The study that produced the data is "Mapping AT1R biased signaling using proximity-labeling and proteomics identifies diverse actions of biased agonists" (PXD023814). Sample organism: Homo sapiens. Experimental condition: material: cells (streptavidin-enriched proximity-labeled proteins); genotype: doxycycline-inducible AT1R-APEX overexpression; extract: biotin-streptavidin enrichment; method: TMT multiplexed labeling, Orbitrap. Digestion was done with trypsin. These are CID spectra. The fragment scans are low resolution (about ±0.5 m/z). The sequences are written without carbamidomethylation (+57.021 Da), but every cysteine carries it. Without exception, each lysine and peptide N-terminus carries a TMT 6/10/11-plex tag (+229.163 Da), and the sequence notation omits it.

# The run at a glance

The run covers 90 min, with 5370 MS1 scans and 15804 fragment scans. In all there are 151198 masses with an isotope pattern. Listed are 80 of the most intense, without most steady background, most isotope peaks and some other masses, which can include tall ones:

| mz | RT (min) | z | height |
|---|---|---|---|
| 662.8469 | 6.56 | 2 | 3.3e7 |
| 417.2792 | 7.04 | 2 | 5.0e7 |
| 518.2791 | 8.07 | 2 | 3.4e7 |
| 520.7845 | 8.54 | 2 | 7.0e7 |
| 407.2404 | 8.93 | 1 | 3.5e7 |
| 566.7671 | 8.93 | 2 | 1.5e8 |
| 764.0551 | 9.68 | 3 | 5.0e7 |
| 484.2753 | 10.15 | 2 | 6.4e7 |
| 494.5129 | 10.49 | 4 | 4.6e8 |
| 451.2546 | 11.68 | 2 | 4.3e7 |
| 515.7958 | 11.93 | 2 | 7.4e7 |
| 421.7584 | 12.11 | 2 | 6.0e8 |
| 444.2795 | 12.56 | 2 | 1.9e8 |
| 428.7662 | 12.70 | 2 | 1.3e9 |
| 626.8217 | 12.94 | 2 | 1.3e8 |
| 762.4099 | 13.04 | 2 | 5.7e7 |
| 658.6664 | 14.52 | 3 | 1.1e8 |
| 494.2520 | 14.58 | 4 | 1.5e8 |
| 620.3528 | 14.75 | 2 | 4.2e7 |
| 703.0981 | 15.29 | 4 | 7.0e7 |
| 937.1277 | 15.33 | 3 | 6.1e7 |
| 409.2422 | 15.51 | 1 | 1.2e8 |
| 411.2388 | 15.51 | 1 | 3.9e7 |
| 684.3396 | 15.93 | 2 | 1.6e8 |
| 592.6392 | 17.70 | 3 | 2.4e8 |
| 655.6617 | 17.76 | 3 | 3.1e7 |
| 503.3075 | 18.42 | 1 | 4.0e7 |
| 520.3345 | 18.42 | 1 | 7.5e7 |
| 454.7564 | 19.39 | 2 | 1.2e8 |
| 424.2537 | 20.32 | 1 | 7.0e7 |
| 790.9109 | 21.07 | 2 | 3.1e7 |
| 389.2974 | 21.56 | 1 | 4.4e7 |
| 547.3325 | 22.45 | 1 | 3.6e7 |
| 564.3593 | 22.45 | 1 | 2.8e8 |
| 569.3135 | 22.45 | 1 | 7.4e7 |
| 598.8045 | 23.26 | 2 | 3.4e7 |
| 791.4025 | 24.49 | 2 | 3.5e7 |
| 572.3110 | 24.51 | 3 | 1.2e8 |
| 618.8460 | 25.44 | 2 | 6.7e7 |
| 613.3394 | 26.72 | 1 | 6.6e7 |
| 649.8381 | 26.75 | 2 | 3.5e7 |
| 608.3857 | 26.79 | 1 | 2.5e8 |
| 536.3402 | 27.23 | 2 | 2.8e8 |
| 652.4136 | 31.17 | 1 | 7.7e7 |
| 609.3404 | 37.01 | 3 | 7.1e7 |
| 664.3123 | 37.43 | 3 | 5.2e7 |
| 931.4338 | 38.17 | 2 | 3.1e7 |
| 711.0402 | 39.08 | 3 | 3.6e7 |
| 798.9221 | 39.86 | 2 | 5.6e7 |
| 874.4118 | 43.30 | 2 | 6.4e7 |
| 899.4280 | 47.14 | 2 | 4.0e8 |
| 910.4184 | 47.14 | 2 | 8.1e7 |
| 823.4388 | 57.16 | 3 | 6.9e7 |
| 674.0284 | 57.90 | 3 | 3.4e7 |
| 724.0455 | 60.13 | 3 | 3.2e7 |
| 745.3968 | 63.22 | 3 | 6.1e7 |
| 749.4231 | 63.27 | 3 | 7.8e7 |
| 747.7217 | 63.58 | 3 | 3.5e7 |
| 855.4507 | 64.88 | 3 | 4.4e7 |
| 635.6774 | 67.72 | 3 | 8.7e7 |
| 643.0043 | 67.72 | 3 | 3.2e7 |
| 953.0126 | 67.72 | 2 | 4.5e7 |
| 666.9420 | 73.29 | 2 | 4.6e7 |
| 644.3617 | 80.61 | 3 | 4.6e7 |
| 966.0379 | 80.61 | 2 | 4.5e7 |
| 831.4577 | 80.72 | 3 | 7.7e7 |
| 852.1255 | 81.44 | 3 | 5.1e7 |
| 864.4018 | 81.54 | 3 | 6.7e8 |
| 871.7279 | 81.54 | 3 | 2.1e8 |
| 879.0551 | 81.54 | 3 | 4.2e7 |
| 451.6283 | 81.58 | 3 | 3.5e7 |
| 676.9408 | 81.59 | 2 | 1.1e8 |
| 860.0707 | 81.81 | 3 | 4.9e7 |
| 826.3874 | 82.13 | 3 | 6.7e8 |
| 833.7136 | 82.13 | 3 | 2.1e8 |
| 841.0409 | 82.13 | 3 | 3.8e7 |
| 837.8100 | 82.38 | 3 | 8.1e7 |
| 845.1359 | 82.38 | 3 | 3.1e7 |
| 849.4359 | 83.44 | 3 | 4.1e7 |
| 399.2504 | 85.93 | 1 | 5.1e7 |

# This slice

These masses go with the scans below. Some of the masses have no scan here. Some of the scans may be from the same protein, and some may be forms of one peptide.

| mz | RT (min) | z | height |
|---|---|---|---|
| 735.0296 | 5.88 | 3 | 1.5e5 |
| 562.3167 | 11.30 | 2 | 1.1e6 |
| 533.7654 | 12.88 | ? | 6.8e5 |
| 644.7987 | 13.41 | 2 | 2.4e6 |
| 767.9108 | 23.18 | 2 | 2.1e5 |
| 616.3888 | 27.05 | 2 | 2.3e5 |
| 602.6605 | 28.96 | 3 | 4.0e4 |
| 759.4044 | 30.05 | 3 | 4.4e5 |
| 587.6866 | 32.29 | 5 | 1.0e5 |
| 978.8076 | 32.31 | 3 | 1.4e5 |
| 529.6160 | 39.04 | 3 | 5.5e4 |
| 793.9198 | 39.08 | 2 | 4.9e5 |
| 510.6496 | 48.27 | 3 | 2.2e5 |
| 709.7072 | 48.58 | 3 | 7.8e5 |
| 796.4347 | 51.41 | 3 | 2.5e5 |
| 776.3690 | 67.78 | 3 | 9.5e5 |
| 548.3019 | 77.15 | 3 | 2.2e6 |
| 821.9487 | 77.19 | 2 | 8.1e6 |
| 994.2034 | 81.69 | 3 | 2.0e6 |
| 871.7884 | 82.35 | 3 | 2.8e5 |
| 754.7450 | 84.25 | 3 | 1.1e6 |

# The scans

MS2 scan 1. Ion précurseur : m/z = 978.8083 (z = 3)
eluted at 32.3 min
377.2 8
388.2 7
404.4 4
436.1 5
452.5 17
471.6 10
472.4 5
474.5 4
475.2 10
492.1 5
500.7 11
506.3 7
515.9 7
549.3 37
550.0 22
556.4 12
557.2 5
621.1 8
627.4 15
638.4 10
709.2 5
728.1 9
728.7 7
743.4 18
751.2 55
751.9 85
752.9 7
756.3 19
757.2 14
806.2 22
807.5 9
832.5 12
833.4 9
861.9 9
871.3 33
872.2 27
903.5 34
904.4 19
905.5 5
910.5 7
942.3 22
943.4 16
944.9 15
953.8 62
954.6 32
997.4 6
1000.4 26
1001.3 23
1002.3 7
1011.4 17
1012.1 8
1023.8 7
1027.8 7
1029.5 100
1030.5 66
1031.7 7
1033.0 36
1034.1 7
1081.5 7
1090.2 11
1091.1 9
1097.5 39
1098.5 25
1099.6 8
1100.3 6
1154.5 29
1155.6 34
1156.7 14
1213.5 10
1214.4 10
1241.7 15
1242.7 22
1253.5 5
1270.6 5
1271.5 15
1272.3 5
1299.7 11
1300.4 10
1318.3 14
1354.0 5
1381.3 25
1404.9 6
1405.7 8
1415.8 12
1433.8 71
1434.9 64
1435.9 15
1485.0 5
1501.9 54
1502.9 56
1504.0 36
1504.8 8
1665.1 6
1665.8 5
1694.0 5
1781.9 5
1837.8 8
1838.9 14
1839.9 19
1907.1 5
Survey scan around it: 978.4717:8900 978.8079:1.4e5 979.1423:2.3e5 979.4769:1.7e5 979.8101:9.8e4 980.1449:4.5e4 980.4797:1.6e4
Identified fragments: y3 +HYR (475.2); y4 +Y (638.4); y6 +PA (806.2); y7 +P (903.5); y7(2+) (452.5); y8 +P (1000.4); y8(2+) (500.7); y9 +P (1097.5); y9(2+) (549.3); y11 +SG (1241.7); y12 +Y (1404.9); y13 +P (1501.9); y13(2+) (751.2); y15(2+) +GY (861.9); y17(2+) +PS (953.8); y20(2+) +DAS (1090.2); b2 +AS (388.2); b4 +PA (556.4); b5 +A (627.4); b6 +E (756.3); b7 +D (871.3); b8 +A (942.3); b9 +S (1029.5); b11 +PS (1213.5); b12 +G (1270.6); b13 +Y (1433.8); b17 (1837.8); b9-H2O (1011.4); b17-H2O(2+) (910.5); y10 or y21(2+) (1154.5); b4 iso1 (557.2); y7 iso1 (904.4); b8 iso1 (943.4); b9 iso1 (1030.5); y9 iso1 (1098.5); b11 iso1 (1214.4); b13 iso1 (1434.9); y13 iso1 (1502.9)
Hits:
  ASPAAEDASPSGYPYSGPPPPAYHYR [confident, 99%]

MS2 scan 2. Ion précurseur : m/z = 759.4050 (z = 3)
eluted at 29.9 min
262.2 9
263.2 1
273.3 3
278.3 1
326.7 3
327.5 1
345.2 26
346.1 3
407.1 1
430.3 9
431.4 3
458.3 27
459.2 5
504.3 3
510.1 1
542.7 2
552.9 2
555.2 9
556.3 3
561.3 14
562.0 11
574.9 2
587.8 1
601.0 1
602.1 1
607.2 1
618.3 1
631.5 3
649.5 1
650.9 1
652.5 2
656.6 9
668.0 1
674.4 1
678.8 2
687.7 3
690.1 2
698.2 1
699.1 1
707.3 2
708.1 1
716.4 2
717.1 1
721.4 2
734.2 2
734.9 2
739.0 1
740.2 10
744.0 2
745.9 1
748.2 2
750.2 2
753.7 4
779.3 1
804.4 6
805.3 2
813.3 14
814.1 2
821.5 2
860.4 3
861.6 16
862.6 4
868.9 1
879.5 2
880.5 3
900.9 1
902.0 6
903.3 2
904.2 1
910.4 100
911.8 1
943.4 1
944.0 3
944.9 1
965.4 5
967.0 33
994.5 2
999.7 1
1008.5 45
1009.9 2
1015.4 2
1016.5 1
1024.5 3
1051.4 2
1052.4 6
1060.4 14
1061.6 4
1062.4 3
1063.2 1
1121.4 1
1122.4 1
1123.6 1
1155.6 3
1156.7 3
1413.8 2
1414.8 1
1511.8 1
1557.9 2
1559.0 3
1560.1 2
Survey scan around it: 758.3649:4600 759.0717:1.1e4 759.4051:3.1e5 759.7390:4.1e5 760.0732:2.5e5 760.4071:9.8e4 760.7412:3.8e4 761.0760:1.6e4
Identified fragments: y2 +SR (262.2); y9 (965.4); y10(2+) +R (561.3); y15(2+) (813.3); y16(2+) +P (861.6); y17(2+) +P (910.4); b1 +D (345.2); b2 +L (458.3); b3 +P (555.2); b4 +P (652.5); b9 (1155.6); b10(2+) +R (656.6); b16(2+) (944.0); b17(2+) +E (1008.5); a2 (430.3); b2 iso1 (459.2); b3 iso1 (556.3)
Hits:
  DLPPPPPPDRPYSVGAESR [confident, 99%]

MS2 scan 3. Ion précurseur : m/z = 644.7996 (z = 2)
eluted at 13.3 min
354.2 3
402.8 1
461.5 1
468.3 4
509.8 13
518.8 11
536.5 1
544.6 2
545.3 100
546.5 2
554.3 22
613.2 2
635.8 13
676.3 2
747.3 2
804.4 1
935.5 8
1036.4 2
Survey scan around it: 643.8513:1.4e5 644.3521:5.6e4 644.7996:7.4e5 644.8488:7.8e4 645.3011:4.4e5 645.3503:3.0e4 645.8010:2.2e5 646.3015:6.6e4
Identified fragments: y3 +TAY (354.2); b4 (676.3); b5 +A (747.3); b6 +G (804.4); b7 +M (935.5); b8 +T (1036.4); prec-H2O(2+) (635.8)
Hits:
  CASQAGMTAY [probable, 90%]

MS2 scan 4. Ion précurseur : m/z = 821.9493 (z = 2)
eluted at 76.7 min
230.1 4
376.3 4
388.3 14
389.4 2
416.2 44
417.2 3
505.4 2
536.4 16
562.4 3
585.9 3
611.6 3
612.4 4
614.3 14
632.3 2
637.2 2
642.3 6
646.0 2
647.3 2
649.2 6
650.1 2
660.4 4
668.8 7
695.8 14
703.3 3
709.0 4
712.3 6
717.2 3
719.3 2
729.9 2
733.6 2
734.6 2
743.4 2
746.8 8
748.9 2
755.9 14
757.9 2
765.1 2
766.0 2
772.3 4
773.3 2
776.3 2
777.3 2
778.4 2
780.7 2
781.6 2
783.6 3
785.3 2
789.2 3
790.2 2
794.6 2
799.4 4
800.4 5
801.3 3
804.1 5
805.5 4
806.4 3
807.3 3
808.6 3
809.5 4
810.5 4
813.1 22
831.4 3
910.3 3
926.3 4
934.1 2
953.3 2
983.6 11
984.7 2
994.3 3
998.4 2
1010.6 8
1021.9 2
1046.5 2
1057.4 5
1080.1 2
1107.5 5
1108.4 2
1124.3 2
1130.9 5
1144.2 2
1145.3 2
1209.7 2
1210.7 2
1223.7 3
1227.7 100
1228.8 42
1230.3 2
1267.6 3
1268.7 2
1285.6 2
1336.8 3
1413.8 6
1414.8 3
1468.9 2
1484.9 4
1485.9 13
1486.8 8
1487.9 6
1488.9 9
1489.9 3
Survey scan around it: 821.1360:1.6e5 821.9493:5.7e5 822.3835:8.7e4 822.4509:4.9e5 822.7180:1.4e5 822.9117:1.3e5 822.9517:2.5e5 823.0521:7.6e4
Identified fragments: y1 +K (376.3); y2 +C (536.4); y6 (983.6); y8 +PF (1227.7); y8(2+) (614.3); b1 +W (416.2); b3 +PF (660.4); b5 +GN (831.4); b7 +YL (1107.5); b8 +C (1267.6); y8-NH3 (1210.7); a1 (388.3); prec-H2O(2+) (813.1); b1 iso1 (417.2); y6 iso1 (984.7); b7 iso1 (1108.4); y8 iso1 (1228.8); b8 iso1 (1268.7)
Hits:
  WPFGNYLCK [confident, 99%]

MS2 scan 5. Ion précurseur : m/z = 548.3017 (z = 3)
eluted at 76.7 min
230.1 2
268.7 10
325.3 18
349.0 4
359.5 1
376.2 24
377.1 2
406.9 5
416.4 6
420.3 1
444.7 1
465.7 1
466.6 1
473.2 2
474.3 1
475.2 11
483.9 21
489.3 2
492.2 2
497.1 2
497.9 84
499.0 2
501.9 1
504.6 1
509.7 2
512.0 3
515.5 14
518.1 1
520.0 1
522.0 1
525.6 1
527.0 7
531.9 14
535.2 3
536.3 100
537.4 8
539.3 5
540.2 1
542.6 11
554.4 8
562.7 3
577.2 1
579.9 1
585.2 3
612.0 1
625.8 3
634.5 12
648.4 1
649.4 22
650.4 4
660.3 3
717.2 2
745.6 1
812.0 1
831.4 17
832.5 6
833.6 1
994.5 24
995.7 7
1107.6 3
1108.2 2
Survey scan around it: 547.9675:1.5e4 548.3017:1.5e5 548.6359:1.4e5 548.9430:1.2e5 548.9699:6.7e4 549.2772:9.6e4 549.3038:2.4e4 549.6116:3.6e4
The same neutral mass as scan 4, in a different charge state and at about the same time. The peaks in common include that scan's b3, b5, b7, y1 and y2.
Identified fragments: y1 +K (376.2); y2 +C (536.3); y2(2+) (268.7); y3 +L (649.4); y3(2+) (325.3); y4(2+) +Y (406.9); y6(2+) +GN (492.2); b3 +WPF (660.3); b5 +GN (831.4); b6 +Y (994.5); b6(2+) (497.9); b7 +L (1107.6); b7(2+) (554.4); b8(2+) +C (634.5); y6-NH3(2+) (483.9); prec-H2O(3+) (542.6); y1 iso1 (377.1); y2 iso1 (537.4); y3 iso1 (650.4); b5 iso1 (832.5); b6 iso1 (995.7)
Hits:
  WPFGNYLCK [confident, 99%]

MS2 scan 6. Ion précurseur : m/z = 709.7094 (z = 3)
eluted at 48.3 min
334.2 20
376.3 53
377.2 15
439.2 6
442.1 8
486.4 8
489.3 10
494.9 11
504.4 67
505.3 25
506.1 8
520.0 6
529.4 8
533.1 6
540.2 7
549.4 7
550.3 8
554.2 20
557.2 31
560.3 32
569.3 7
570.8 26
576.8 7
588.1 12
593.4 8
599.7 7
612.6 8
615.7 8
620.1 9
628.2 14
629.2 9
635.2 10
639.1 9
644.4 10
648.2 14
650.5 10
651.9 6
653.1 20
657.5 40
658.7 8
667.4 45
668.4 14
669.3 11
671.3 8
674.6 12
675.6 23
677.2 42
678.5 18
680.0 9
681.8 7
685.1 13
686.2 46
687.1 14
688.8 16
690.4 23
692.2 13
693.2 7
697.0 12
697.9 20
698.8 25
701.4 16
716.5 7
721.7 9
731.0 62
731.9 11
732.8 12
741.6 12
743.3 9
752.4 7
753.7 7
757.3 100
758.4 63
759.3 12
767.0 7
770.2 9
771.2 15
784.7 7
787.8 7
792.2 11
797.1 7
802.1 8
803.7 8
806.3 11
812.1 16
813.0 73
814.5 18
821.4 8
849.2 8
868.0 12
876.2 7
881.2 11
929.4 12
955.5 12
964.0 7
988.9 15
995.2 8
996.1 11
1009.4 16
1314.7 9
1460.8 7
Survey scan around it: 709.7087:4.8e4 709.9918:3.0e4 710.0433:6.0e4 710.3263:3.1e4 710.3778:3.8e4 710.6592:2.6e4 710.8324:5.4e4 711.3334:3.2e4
Identified fragments: y1 +K (376.3); y2 +Q (504.4); y3 +Y (667.4); y3(2+) (334.2); y4 +F (814.5); y5 +D (929.4); y6(2+) +Q (529.4); y9(2+) +PTD (686.2); b5 (757.3); b7 +PT (955.5); b9(2+) +DQ (599.7); b10(2+) +D (657.5); b11 +F (1460.8); b11(2+) (731.0); y2-H2O (486.4); y1 iso1 (377.2); y2 iso1 (505.3); y3 iso1 (668.4); b5 iso1 (758.4)
Hits:
  GVELEPTDQDFYQK [confident, 99%]

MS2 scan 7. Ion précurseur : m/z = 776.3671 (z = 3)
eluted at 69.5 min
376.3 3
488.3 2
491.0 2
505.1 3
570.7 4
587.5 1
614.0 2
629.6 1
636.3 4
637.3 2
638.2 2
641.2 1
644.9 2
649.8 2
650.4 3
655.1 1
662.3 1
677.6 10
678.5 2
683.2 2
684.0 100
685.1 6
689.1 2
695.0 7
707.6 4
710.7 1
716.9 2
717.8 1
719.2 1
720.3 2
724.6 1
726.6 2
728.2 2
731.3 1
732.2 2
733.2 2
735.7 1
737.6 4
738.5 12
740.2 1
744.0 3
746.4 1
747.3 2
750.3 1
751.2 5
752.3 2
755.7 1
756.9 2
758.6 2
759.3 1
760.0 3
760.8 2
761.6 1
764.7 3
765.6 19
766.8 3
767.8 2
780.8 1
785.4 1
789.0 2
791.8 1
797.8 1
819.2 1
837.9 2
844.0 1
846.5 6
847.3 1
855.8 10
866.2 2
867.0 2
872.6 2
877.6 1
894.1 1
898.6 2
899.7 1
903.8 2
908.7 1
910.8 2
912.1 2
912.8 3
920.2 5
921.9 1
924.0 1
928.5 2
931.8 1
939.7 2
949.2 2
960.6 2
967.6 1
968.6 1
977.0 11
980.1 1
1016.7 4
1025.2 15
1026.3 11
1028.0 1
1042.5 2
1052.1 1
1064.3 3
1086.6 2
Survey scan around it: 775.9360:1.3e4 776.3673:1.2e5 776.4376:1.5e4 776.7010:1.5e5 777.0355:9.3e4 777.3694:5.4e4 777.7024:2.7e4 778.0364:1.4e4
Identified fragments: no ion series assigned
Hits: no peptide assigned

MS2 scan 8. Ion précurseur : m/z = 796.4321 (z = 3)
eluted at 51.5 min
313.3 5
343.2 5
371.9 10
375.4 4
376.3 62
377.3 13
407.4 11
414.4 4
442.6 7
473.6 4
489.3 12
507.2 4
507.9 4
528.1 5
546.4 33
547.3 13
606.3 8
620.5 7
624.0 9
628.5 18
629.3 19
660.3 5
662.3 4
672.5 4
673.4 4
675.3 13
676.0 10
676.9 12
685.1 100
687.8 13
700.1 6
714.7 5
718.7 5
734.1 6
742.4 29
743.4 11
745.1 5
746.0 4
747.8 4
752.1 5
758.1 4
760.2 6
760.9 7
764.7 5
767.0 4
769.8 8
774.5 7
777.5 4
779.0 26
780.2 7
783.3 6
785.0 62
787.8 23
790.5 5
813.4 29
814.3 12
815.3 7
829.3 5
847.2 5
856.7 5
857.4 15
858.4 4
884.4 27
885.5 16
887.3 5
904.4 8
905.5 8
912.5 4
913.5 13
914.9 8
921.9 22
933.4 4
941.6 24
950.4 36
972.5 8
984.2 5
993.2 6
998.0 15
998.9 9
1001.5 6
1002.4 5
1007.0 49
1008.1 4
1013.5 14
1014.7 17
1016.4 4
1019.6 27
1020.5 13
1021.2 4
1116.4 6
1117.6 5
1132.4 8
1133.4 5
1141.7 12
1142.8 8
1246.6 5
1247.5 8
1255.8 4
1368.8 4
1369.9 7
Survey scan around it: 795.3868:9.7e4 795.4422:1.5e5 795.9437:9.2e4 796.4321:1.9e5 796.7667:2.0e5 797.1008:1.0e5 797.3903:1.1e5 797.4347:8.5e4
Identified fragments: y1 +K (376.3); y2 +L (489.3); y3 +G (546.4); y4 +E (675.3); y6 +ND (904.4); y7 +D (1019.6); y8 +L (1132.4); y9 +N (1246.6); y9(2+) (624.0); y10(2+) +Q (687.8); y12(2+) +AE (787.8); b1 +L (343.2); b2 +A (414.4); b4 +SQ (629.3); b6 +IA (813.4); b6(2+) (407.4); b7 +A (884.4); b8 +E (1013.5); b9 +Q (1141.7); b10 +N (1255.8); b10(2+) (628.5); b11 +L (1368.8); b11(2+) (685.1); b14(2+) +DND (857.4); b15(2+) +E (921.9); b16(2+) +G (950.4); b17(2+) +L (1007.0); y12-H2O(2+) (779.0); b11-H2O(2+) (676.0); b5 or b12(2+) (742.4); y1 iso1 (377.3); y3 iso1 (547.3); b6 iso1 (814.3); b7 iso1 (885.5); y7 iso1 (1020.5); y8 iso1 (1133.4); b9 iso1 (1142.8)
Hits:
  LASQIAAEQNLDNDEGLK [confident, 99%]

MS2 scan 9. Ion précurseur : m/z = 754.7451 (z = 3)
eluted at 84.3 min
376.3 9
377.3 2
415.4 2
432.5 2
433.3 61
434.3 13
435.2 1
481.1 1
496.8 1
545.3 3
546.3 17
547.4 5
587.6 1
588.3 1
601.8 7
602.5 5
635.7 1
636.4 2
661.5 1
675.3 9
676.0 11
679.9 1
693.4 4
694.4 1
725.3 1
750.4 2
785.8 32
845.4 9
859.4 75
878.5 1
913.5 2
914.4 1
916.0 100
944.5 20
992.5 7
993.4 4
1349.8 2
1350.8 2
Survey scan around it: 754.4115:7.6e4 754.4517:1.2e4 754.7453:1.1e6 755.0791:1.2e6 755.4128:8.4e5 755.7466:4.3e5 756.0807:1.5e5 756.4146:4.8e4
Identified fragments: y1 +K (376.3); y2 +G (433.3); y3 +L (546.3); y6 +YGF (913.5); b5 (878.5); b6 +N (992.5); b7(2+) +P (545.3); b8(2+) +L (601.8); b9 +F (1349.8); b9(2+) (675.3); b11(2+) +YG (785.8); b12(2+) +F (859.4); b13(2+) +L (916.0); y2-H2O (415.4); y2 iso1 (434.3); y3 iso1 (547.4); b6 iso1 (993.4); b9 iso1 (1350.8)
Hits:
  FNNCLNPLFYGFLGK [confident, 99%]

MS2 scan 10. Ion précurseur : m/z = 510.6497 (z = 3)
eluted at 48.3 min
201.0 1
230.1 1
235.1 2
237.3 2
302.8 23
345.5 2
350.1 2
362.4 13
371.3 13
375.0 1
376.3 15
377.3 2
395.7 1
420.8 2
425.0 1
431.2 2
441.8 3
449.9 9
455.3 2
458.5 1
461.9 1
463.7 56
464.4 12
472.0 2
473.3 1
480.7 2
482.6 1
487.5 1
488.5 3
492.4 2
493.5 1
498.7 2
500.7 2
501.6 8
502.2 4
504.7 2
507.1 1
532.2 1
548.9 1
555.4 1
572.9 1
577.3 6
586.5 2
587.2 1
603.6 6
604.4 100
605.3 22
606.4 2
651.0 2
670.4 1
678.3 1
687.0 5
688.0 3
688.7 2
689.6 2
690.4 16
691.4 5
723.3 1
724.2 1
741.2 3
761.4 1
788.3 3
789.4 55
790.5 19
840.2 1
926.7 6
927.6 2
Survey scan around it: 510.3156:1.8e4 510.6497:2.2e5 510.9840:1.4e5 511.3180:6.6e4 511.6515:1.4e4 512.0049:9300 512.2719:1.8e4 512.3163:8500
Identified fragments: y1 +K (376.3); y3 +PM (604.4); y3(2+) (302.8); y4(2+) +H (371.3); b3 +YLA (577.3); b4 +I (690.4); b5 +V (789.4); b6 +H (926.7); b6(2+) (463.7); y4-H2O(2+) (362.4); y1 iso1 (377.3); y3 iso1 (605.3); b4 iso1 (691.4); b5 iso1 (790.5); b6 iso1 (927.6)
Hits:
  YLAIVHPMK [confident, 99%]

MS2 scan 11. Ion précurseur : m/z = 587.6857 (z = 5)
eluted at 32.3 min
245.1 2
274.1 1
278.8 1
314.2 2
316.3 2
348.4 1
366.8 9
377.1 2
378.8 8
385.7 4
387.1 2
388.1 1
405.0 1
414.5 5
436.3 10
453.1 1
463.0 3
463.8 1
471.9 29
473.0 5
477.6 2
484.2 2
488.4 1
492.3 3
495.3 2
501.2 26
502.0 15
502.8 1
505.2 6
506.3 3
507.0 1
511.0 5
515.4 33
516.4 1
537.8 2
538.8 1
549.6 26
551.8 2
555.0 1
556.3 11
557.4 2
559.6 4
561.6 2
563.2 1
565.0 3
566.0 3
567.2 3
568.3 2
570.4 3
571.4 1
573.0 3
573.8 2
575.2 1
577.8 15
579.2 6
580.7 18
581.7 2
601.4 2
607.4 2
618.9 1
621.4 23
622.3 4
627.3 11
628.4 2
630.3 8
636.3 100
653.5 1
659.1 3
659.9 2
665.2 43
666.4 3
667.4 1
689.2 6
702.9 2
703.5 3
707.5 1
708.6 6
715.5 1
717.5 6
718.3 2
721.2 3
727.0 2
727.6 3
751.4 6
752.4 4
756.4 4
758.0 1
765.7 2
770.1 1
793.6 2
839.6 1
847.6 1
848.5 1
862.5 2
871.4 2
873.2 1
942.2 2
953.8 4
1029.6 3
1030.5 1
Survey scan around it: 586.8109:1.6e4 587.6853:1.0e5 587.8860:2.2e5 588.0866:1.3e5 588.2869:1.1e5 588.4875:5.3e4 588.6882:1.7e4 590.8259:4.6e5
The same neutral mass as scan 1, at another charge and at about the same time. Recurring here: scan 1's b4, b5, b6, b9, y9(2+) and y13(2+).
Identified fragments: y9(2+) (549.6); y10(2+) +G (577.8); y11(2+) +S (621.4); y13(2+) +PY (751.4); y17(3+) (636.3); y18(3+) +S (665.2); b4 (556.3); b5 +A (627.3); b6 +E (756.4); b7(2+) +D (436.3); b8(2+) +A (471.9); b9 +S (1029.6); b9(2+) (515.4); b13(2+) (717.5); y8(2+) or y13(3+) (501.2); b4 iso1 (557.4); b5 iso1 (628.4); b9 iso1 (1030.5)
Hits:
  ASPAAEDASPSGYPYSGPPPPAYHYR [confident, 99%]

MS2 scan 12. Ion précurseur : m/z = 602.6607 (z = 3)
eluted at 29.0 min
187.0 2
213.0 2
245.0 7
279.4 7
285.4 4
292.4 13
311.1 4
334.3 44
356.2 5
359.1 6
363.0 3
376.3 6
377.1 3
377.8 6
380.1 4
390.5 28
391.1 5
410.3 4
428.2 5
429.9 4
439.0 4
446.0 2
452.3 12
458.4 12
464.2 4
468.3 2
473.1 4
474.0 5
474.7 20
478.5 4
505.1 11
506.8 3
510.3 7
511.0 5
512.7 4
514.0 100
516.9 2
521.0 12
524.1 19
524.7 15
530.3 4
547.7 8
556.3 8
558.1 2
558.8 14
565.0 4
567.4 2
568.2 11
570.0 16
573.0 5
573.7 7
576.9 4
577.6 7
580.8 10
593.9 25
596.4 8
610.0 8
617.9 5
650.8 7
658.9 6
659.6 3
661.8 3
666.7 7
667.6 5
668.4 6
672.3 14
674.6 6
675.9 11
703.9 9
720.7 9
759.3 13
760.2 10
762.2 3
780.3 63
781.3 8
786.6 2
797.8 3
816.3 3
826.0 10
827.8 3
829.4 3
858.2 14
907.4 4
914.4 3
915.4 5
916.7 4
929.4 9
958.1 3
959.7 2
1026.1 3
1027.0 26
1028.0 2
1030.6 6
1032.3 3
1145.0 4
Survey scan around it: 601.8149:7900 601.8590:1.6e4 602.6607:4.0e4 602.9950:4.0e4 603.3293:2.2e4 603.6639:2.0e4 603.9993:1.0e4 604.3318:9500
Identified fragments: y4 (458.4); y6 +VD (672.3); y7 +S (759.3); y7(2+) (380.1); y8 +V (858.2); y8(2+) (429.9); y9 +A (929.4); y10(2+) +P (514.0); y11(2+) +L (570.0); b2 +QD (473.1); b4(2+) +HG (334.3); b5 +L (780.3); b5(2+) (390.5); b7(2+) +PA (474.7); b8(2+) +V (524.1); b9(2+) +S (568.2); y5-NH3 (556.3); b9-H2O(2+) (558.8); b5 iso1 (781.3)
Hits:
  QDHGLPAVSVDSPVR [confident, 99%]

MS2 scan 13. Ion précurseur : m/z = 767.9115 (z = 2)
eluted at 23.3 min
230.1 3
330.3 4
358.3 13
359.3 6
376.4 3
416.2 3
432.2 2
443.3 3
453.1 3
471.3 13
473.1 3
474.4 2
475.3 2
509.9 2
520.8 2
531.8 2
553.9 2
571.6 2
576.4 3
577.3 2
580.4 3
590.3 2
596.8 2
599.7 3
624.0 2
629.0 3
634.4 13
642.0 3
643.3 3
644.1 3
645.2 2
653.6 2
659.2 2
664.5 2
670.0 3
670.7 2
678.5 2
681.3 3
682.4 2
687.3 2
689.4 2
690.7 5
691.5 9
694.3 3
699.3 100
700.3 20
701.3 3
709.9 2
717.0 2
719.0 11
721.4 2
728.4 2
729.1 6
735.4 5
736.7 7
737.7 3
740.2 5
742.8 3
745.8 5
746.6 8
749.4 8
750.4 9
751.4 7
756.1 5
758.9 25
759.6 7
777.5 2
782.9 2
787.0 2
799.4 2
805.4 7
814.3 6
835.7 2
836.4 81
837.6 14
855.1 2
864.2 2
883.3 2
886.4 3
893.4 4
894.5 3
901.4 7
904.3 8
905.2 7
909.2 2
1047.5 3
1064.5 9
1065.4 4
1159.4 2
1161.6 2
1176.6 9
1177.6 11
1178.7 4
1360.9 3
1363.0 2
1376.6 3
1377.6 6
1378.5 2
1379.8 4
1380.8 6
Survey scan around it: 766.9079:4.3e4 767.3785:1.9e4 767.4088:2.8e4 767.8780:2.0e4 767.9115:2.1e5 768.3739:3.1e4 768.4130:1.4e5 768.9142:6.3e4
Identified fragments: y3 +ALR (359.3); y7 (699.3); y9 +SD (901.4); y10 +Y (1064.5); y11 +I (1177.6); b1 +Q (358.3); b2 +I (471.3); b3 +Y (634.4); b4 +S (721.4); b5 +D (836.4); b6 +G (893.4); b9 +PGE (1176.6); y7-H2O (681.3); a1 (330.3); a2 (443.3); prec-H2O(2+) (758.9); y7 iso1 (700.3); b5 iso1 (837.6); b6 iso1 (894.5); y10 iso1 (1065.4); y11 iso1 (1178.7)
Hits:
  QIYSDGPGEALR [confident, 99%]

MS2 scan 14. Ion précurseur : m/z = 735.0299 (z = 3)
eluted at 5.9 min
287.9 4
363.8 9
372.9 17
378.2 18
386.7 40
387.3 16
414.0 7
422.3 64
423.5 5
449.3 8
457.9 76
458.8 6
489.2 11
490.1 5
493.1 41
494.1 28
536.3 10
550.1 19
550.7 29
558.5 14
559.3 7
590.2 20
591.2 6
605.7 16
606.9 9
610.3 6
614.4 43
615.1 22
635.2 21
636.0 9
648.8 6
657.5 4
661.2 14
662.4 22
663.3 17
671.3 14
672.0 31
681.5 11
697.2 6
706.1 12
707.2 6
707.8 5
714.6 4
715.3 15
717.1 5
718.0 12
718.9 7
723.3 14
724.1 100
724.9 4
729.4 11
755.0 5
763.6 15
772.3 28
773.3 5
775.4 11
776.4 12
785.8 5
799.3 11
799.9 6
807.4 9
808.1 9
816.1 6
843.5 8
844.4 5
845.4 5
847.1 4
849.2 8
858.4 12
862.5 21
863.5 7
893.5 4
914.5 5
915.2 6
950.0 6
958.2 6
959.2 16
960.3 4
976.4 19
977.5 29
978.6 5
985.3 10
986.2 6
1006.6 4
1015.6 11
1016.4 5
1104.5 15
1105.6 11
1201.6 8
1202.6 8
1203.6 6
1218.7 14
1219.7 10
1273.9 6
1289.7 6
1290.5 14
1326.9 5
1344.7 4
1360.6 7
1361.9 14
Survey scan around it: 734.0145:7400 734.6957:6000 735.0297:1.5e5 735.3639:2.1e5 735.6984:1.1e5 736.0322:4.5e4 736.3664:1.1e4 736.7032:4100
Identified fragments: y4 (489.2); y5 +T (590.2); y6 +A (661.2); y7 +N (775.4); y8 +S (862.5); y9 +N (976.4); y10 +Q (1104.5); y12 +AN (1289.7); y13 +A (1360.6); b3 +QYN (635.2); b4 +H (772.3); b4(2+) (386.7); b5 +A (843.5); b5(2+) (422.3); b6(2+) +A (457.9); b7 +A (985.3); b9(2+) +NQ (614.4); b10(2+) +N (671.3); b11(2+) +S (715.3); b13(2+) +NA (807.4); y8-NH3 (845.4); b10-H2O(2+) (662.4); a2 or b7(2+) (493.1); y4 iso1 (490.1); y5 iso1 (591.2); b3 iso1 (636.0); b4 iso1 (773.3); y8 iso1 (863.5); b7 iso1 (986.2); y10 iso1 (1105.6)
Hits:
  QYNHAAANQNSNATSNIR [confident, 99%]

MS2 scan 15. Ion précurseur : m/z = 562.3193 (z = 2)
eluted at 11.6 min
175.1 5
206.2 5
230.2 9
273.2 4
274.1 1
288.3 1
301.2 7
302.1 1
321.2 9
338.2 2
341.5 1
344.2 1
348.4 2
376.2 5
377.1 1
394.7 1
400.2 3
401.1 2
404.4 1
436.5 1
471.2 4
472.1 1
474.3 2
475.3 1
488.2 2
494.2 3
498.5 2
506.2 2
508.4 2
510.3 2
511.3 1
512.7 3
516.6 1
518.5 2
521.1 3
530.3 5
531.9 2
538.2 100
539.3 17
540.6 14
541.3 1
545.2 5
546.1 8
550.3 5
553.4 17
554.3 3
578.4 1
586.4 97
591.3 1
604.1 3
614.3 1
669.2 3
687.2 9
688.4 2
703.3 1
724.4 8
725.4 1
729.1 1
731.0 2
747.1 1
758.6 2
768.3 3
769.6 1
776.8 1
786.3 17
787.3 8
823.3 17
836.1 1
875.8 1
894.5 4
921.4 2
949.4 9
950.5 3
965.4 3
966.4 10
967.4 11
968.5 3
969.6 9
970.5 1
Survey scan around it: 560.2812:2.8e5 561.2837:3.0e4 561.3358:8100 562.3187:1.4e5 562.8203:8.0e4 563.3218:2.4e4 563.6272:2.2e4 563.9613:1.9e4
Identified fragments: y1 +R (175.1); y2 +Y (338.2); y4 +TV (538.2); y6 +AD (724.4); y7 +V (823.3); b1 +A (301.2); b2 +V (400.2); b3 +A (471.2); b4 +D (586.4); b5 +T (687.2); b6 +V (786.3); b7 +Y (949.4); y2-NH3 (321.2); y4-NH3 (521.1); b5-H2O (669.2); b6-H2O (768.3); a1 (273.2); prec-H2O(2+) (553.4); b3 iso1 (472.1); y4 iso1 (539.3); b5 iso1 (688.4); y6 iso1 (725.4); b6 iso1 (787.3); b7 iso1 (950.5)
Hits:
  AVADTVYR [confident, 99%]

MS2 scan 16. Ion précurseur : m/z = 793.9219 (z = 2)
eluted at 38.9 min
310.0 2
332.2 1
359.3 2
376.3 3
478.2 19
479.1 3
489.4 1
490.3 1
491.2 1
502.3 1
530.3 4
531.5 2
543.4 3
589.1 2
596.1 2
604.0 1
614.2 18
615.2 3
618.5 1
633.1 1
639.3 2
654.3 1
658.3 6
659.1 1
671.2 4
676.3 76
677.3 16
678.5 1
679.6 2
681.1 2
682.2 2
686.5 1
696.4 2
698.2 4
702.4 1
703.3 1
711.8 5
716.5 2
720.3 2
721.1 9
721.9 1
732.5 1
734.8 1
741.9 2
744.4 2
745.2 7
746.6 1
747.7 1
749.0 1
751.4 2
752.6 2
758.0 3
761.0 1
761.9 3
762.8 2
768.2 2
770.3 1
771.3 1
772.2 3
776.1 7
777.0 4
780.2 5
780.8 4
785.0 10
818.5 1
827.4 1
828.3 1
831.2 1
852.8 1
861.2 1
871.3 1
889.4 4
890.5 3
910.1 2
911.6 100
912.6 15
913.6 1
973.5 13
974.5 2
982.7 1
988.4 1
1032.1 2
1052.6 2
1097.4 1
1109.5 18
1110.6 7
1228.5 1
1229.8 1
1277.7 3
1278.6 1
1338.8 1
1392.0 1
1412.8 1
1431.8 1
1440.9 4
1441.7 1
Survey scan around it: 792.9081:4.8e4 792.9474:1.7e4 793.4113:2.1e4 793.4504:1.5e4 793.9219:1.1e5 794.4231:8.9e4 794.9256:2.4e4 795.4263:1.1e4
Identified fragments: y4 (478.2); y6 +PT (676.3); y9 +PSI (973.5); b3 +EPS (543.4); b4 +A (614.2); b7 +PSI (911.6); b9 +PT (1109.5); b11 +PA (1277.7); b12 +Y (1440.9); y6-H2O (658.3); y7-NH3 (772.2); prec-H2O(2+) (785.0); y4 iso1 (479.1); b4 iso1 (615.2); y6-H2O iso1 (659.1); y6 iso1 (677.3); b7 iso1 (912.6); y9 iso1 (974.5); b9 iso1 (1110.6); b11 iso1 (1278.6); b12 iso1 (1441.7)
Hits:
  EPSAPSIPTPAYQ [confident, 99%]

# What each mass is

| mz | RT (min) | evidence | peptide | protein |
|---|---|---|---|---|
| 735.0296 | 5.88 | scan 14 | QYNHAAANQNSNATSNIR | USP6NL |
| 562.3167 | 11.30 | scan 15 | AVADTVYR | MYO1C |
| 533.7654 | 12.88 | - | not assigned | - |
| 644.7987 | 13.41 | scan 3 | CASQAGMTAY | CNN3 |
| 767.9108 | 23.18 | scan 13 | QIYSDGPGEALR | DDX3X |
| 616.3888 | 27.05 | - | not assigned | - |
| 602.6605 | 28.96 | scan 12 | QDHGLPAVSVDSPVR | USP6NL |
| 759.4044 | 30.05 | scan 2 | DLPPPPPPDRPYSVGAESR | CBL |
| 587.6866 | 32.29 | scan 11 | ASPAAEDASPSGYPYSGPPPPAYHYR | USP6NL |
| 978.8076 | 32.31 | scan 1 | ASPAAEDASPSGYPYSGPPPPAYHYR | USP6NL |
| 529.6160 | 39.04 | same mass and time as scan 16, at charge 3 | EPSAPSIPTPAYQ | PDCD6IP |
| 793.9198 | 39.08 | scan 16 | EPSAPSIPTPAYQ | PDCD6IP |
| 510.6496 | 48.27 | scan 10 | YLAIVHPMK | AGTR1 |
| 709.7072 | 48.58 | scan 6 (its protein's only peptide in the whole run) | GVELEPTDQDFYQK | GRK6 (or a close relative) (rests on one peptide) |
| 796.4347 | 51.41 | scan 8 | LASQIAAEQNLDNDEGLK | PDCD6IP |
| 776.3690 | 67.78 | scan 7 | not assigned | - |
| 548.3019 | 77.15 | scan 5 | WPFGNYLCK | AGTR1 |
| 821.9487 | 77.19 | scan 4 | WPFGNYLCK | AGTR1 |
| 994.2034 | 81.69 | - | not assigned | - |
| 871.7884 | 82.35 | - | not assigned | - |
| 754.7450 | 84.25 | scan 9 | FNNCLNPLFYGFLGK | AGTR1 |

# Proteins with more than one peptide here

- Scans 1, 11, 12 and 14: 3 peptides of USP6 N-terminal-like protein (USP6NL, Q92738). These scans cover residues 463-480, 773-787 and 790-815 of its 828 residues.
- Scans 4, 5, 9 and 10: 3 peptides of Type-1 angiotensin II receptor (AGTR1, P30556). These scans cover residues 94-102, 127-135 and 293-307 of its 359 residues.
- Scans 8 and 16: 2 peptides of Programmed cell death 6-interacting protein (PDCD6IP, Q8WUM4). These scans cover residues 130-147 and 716-728 of its 868 residues.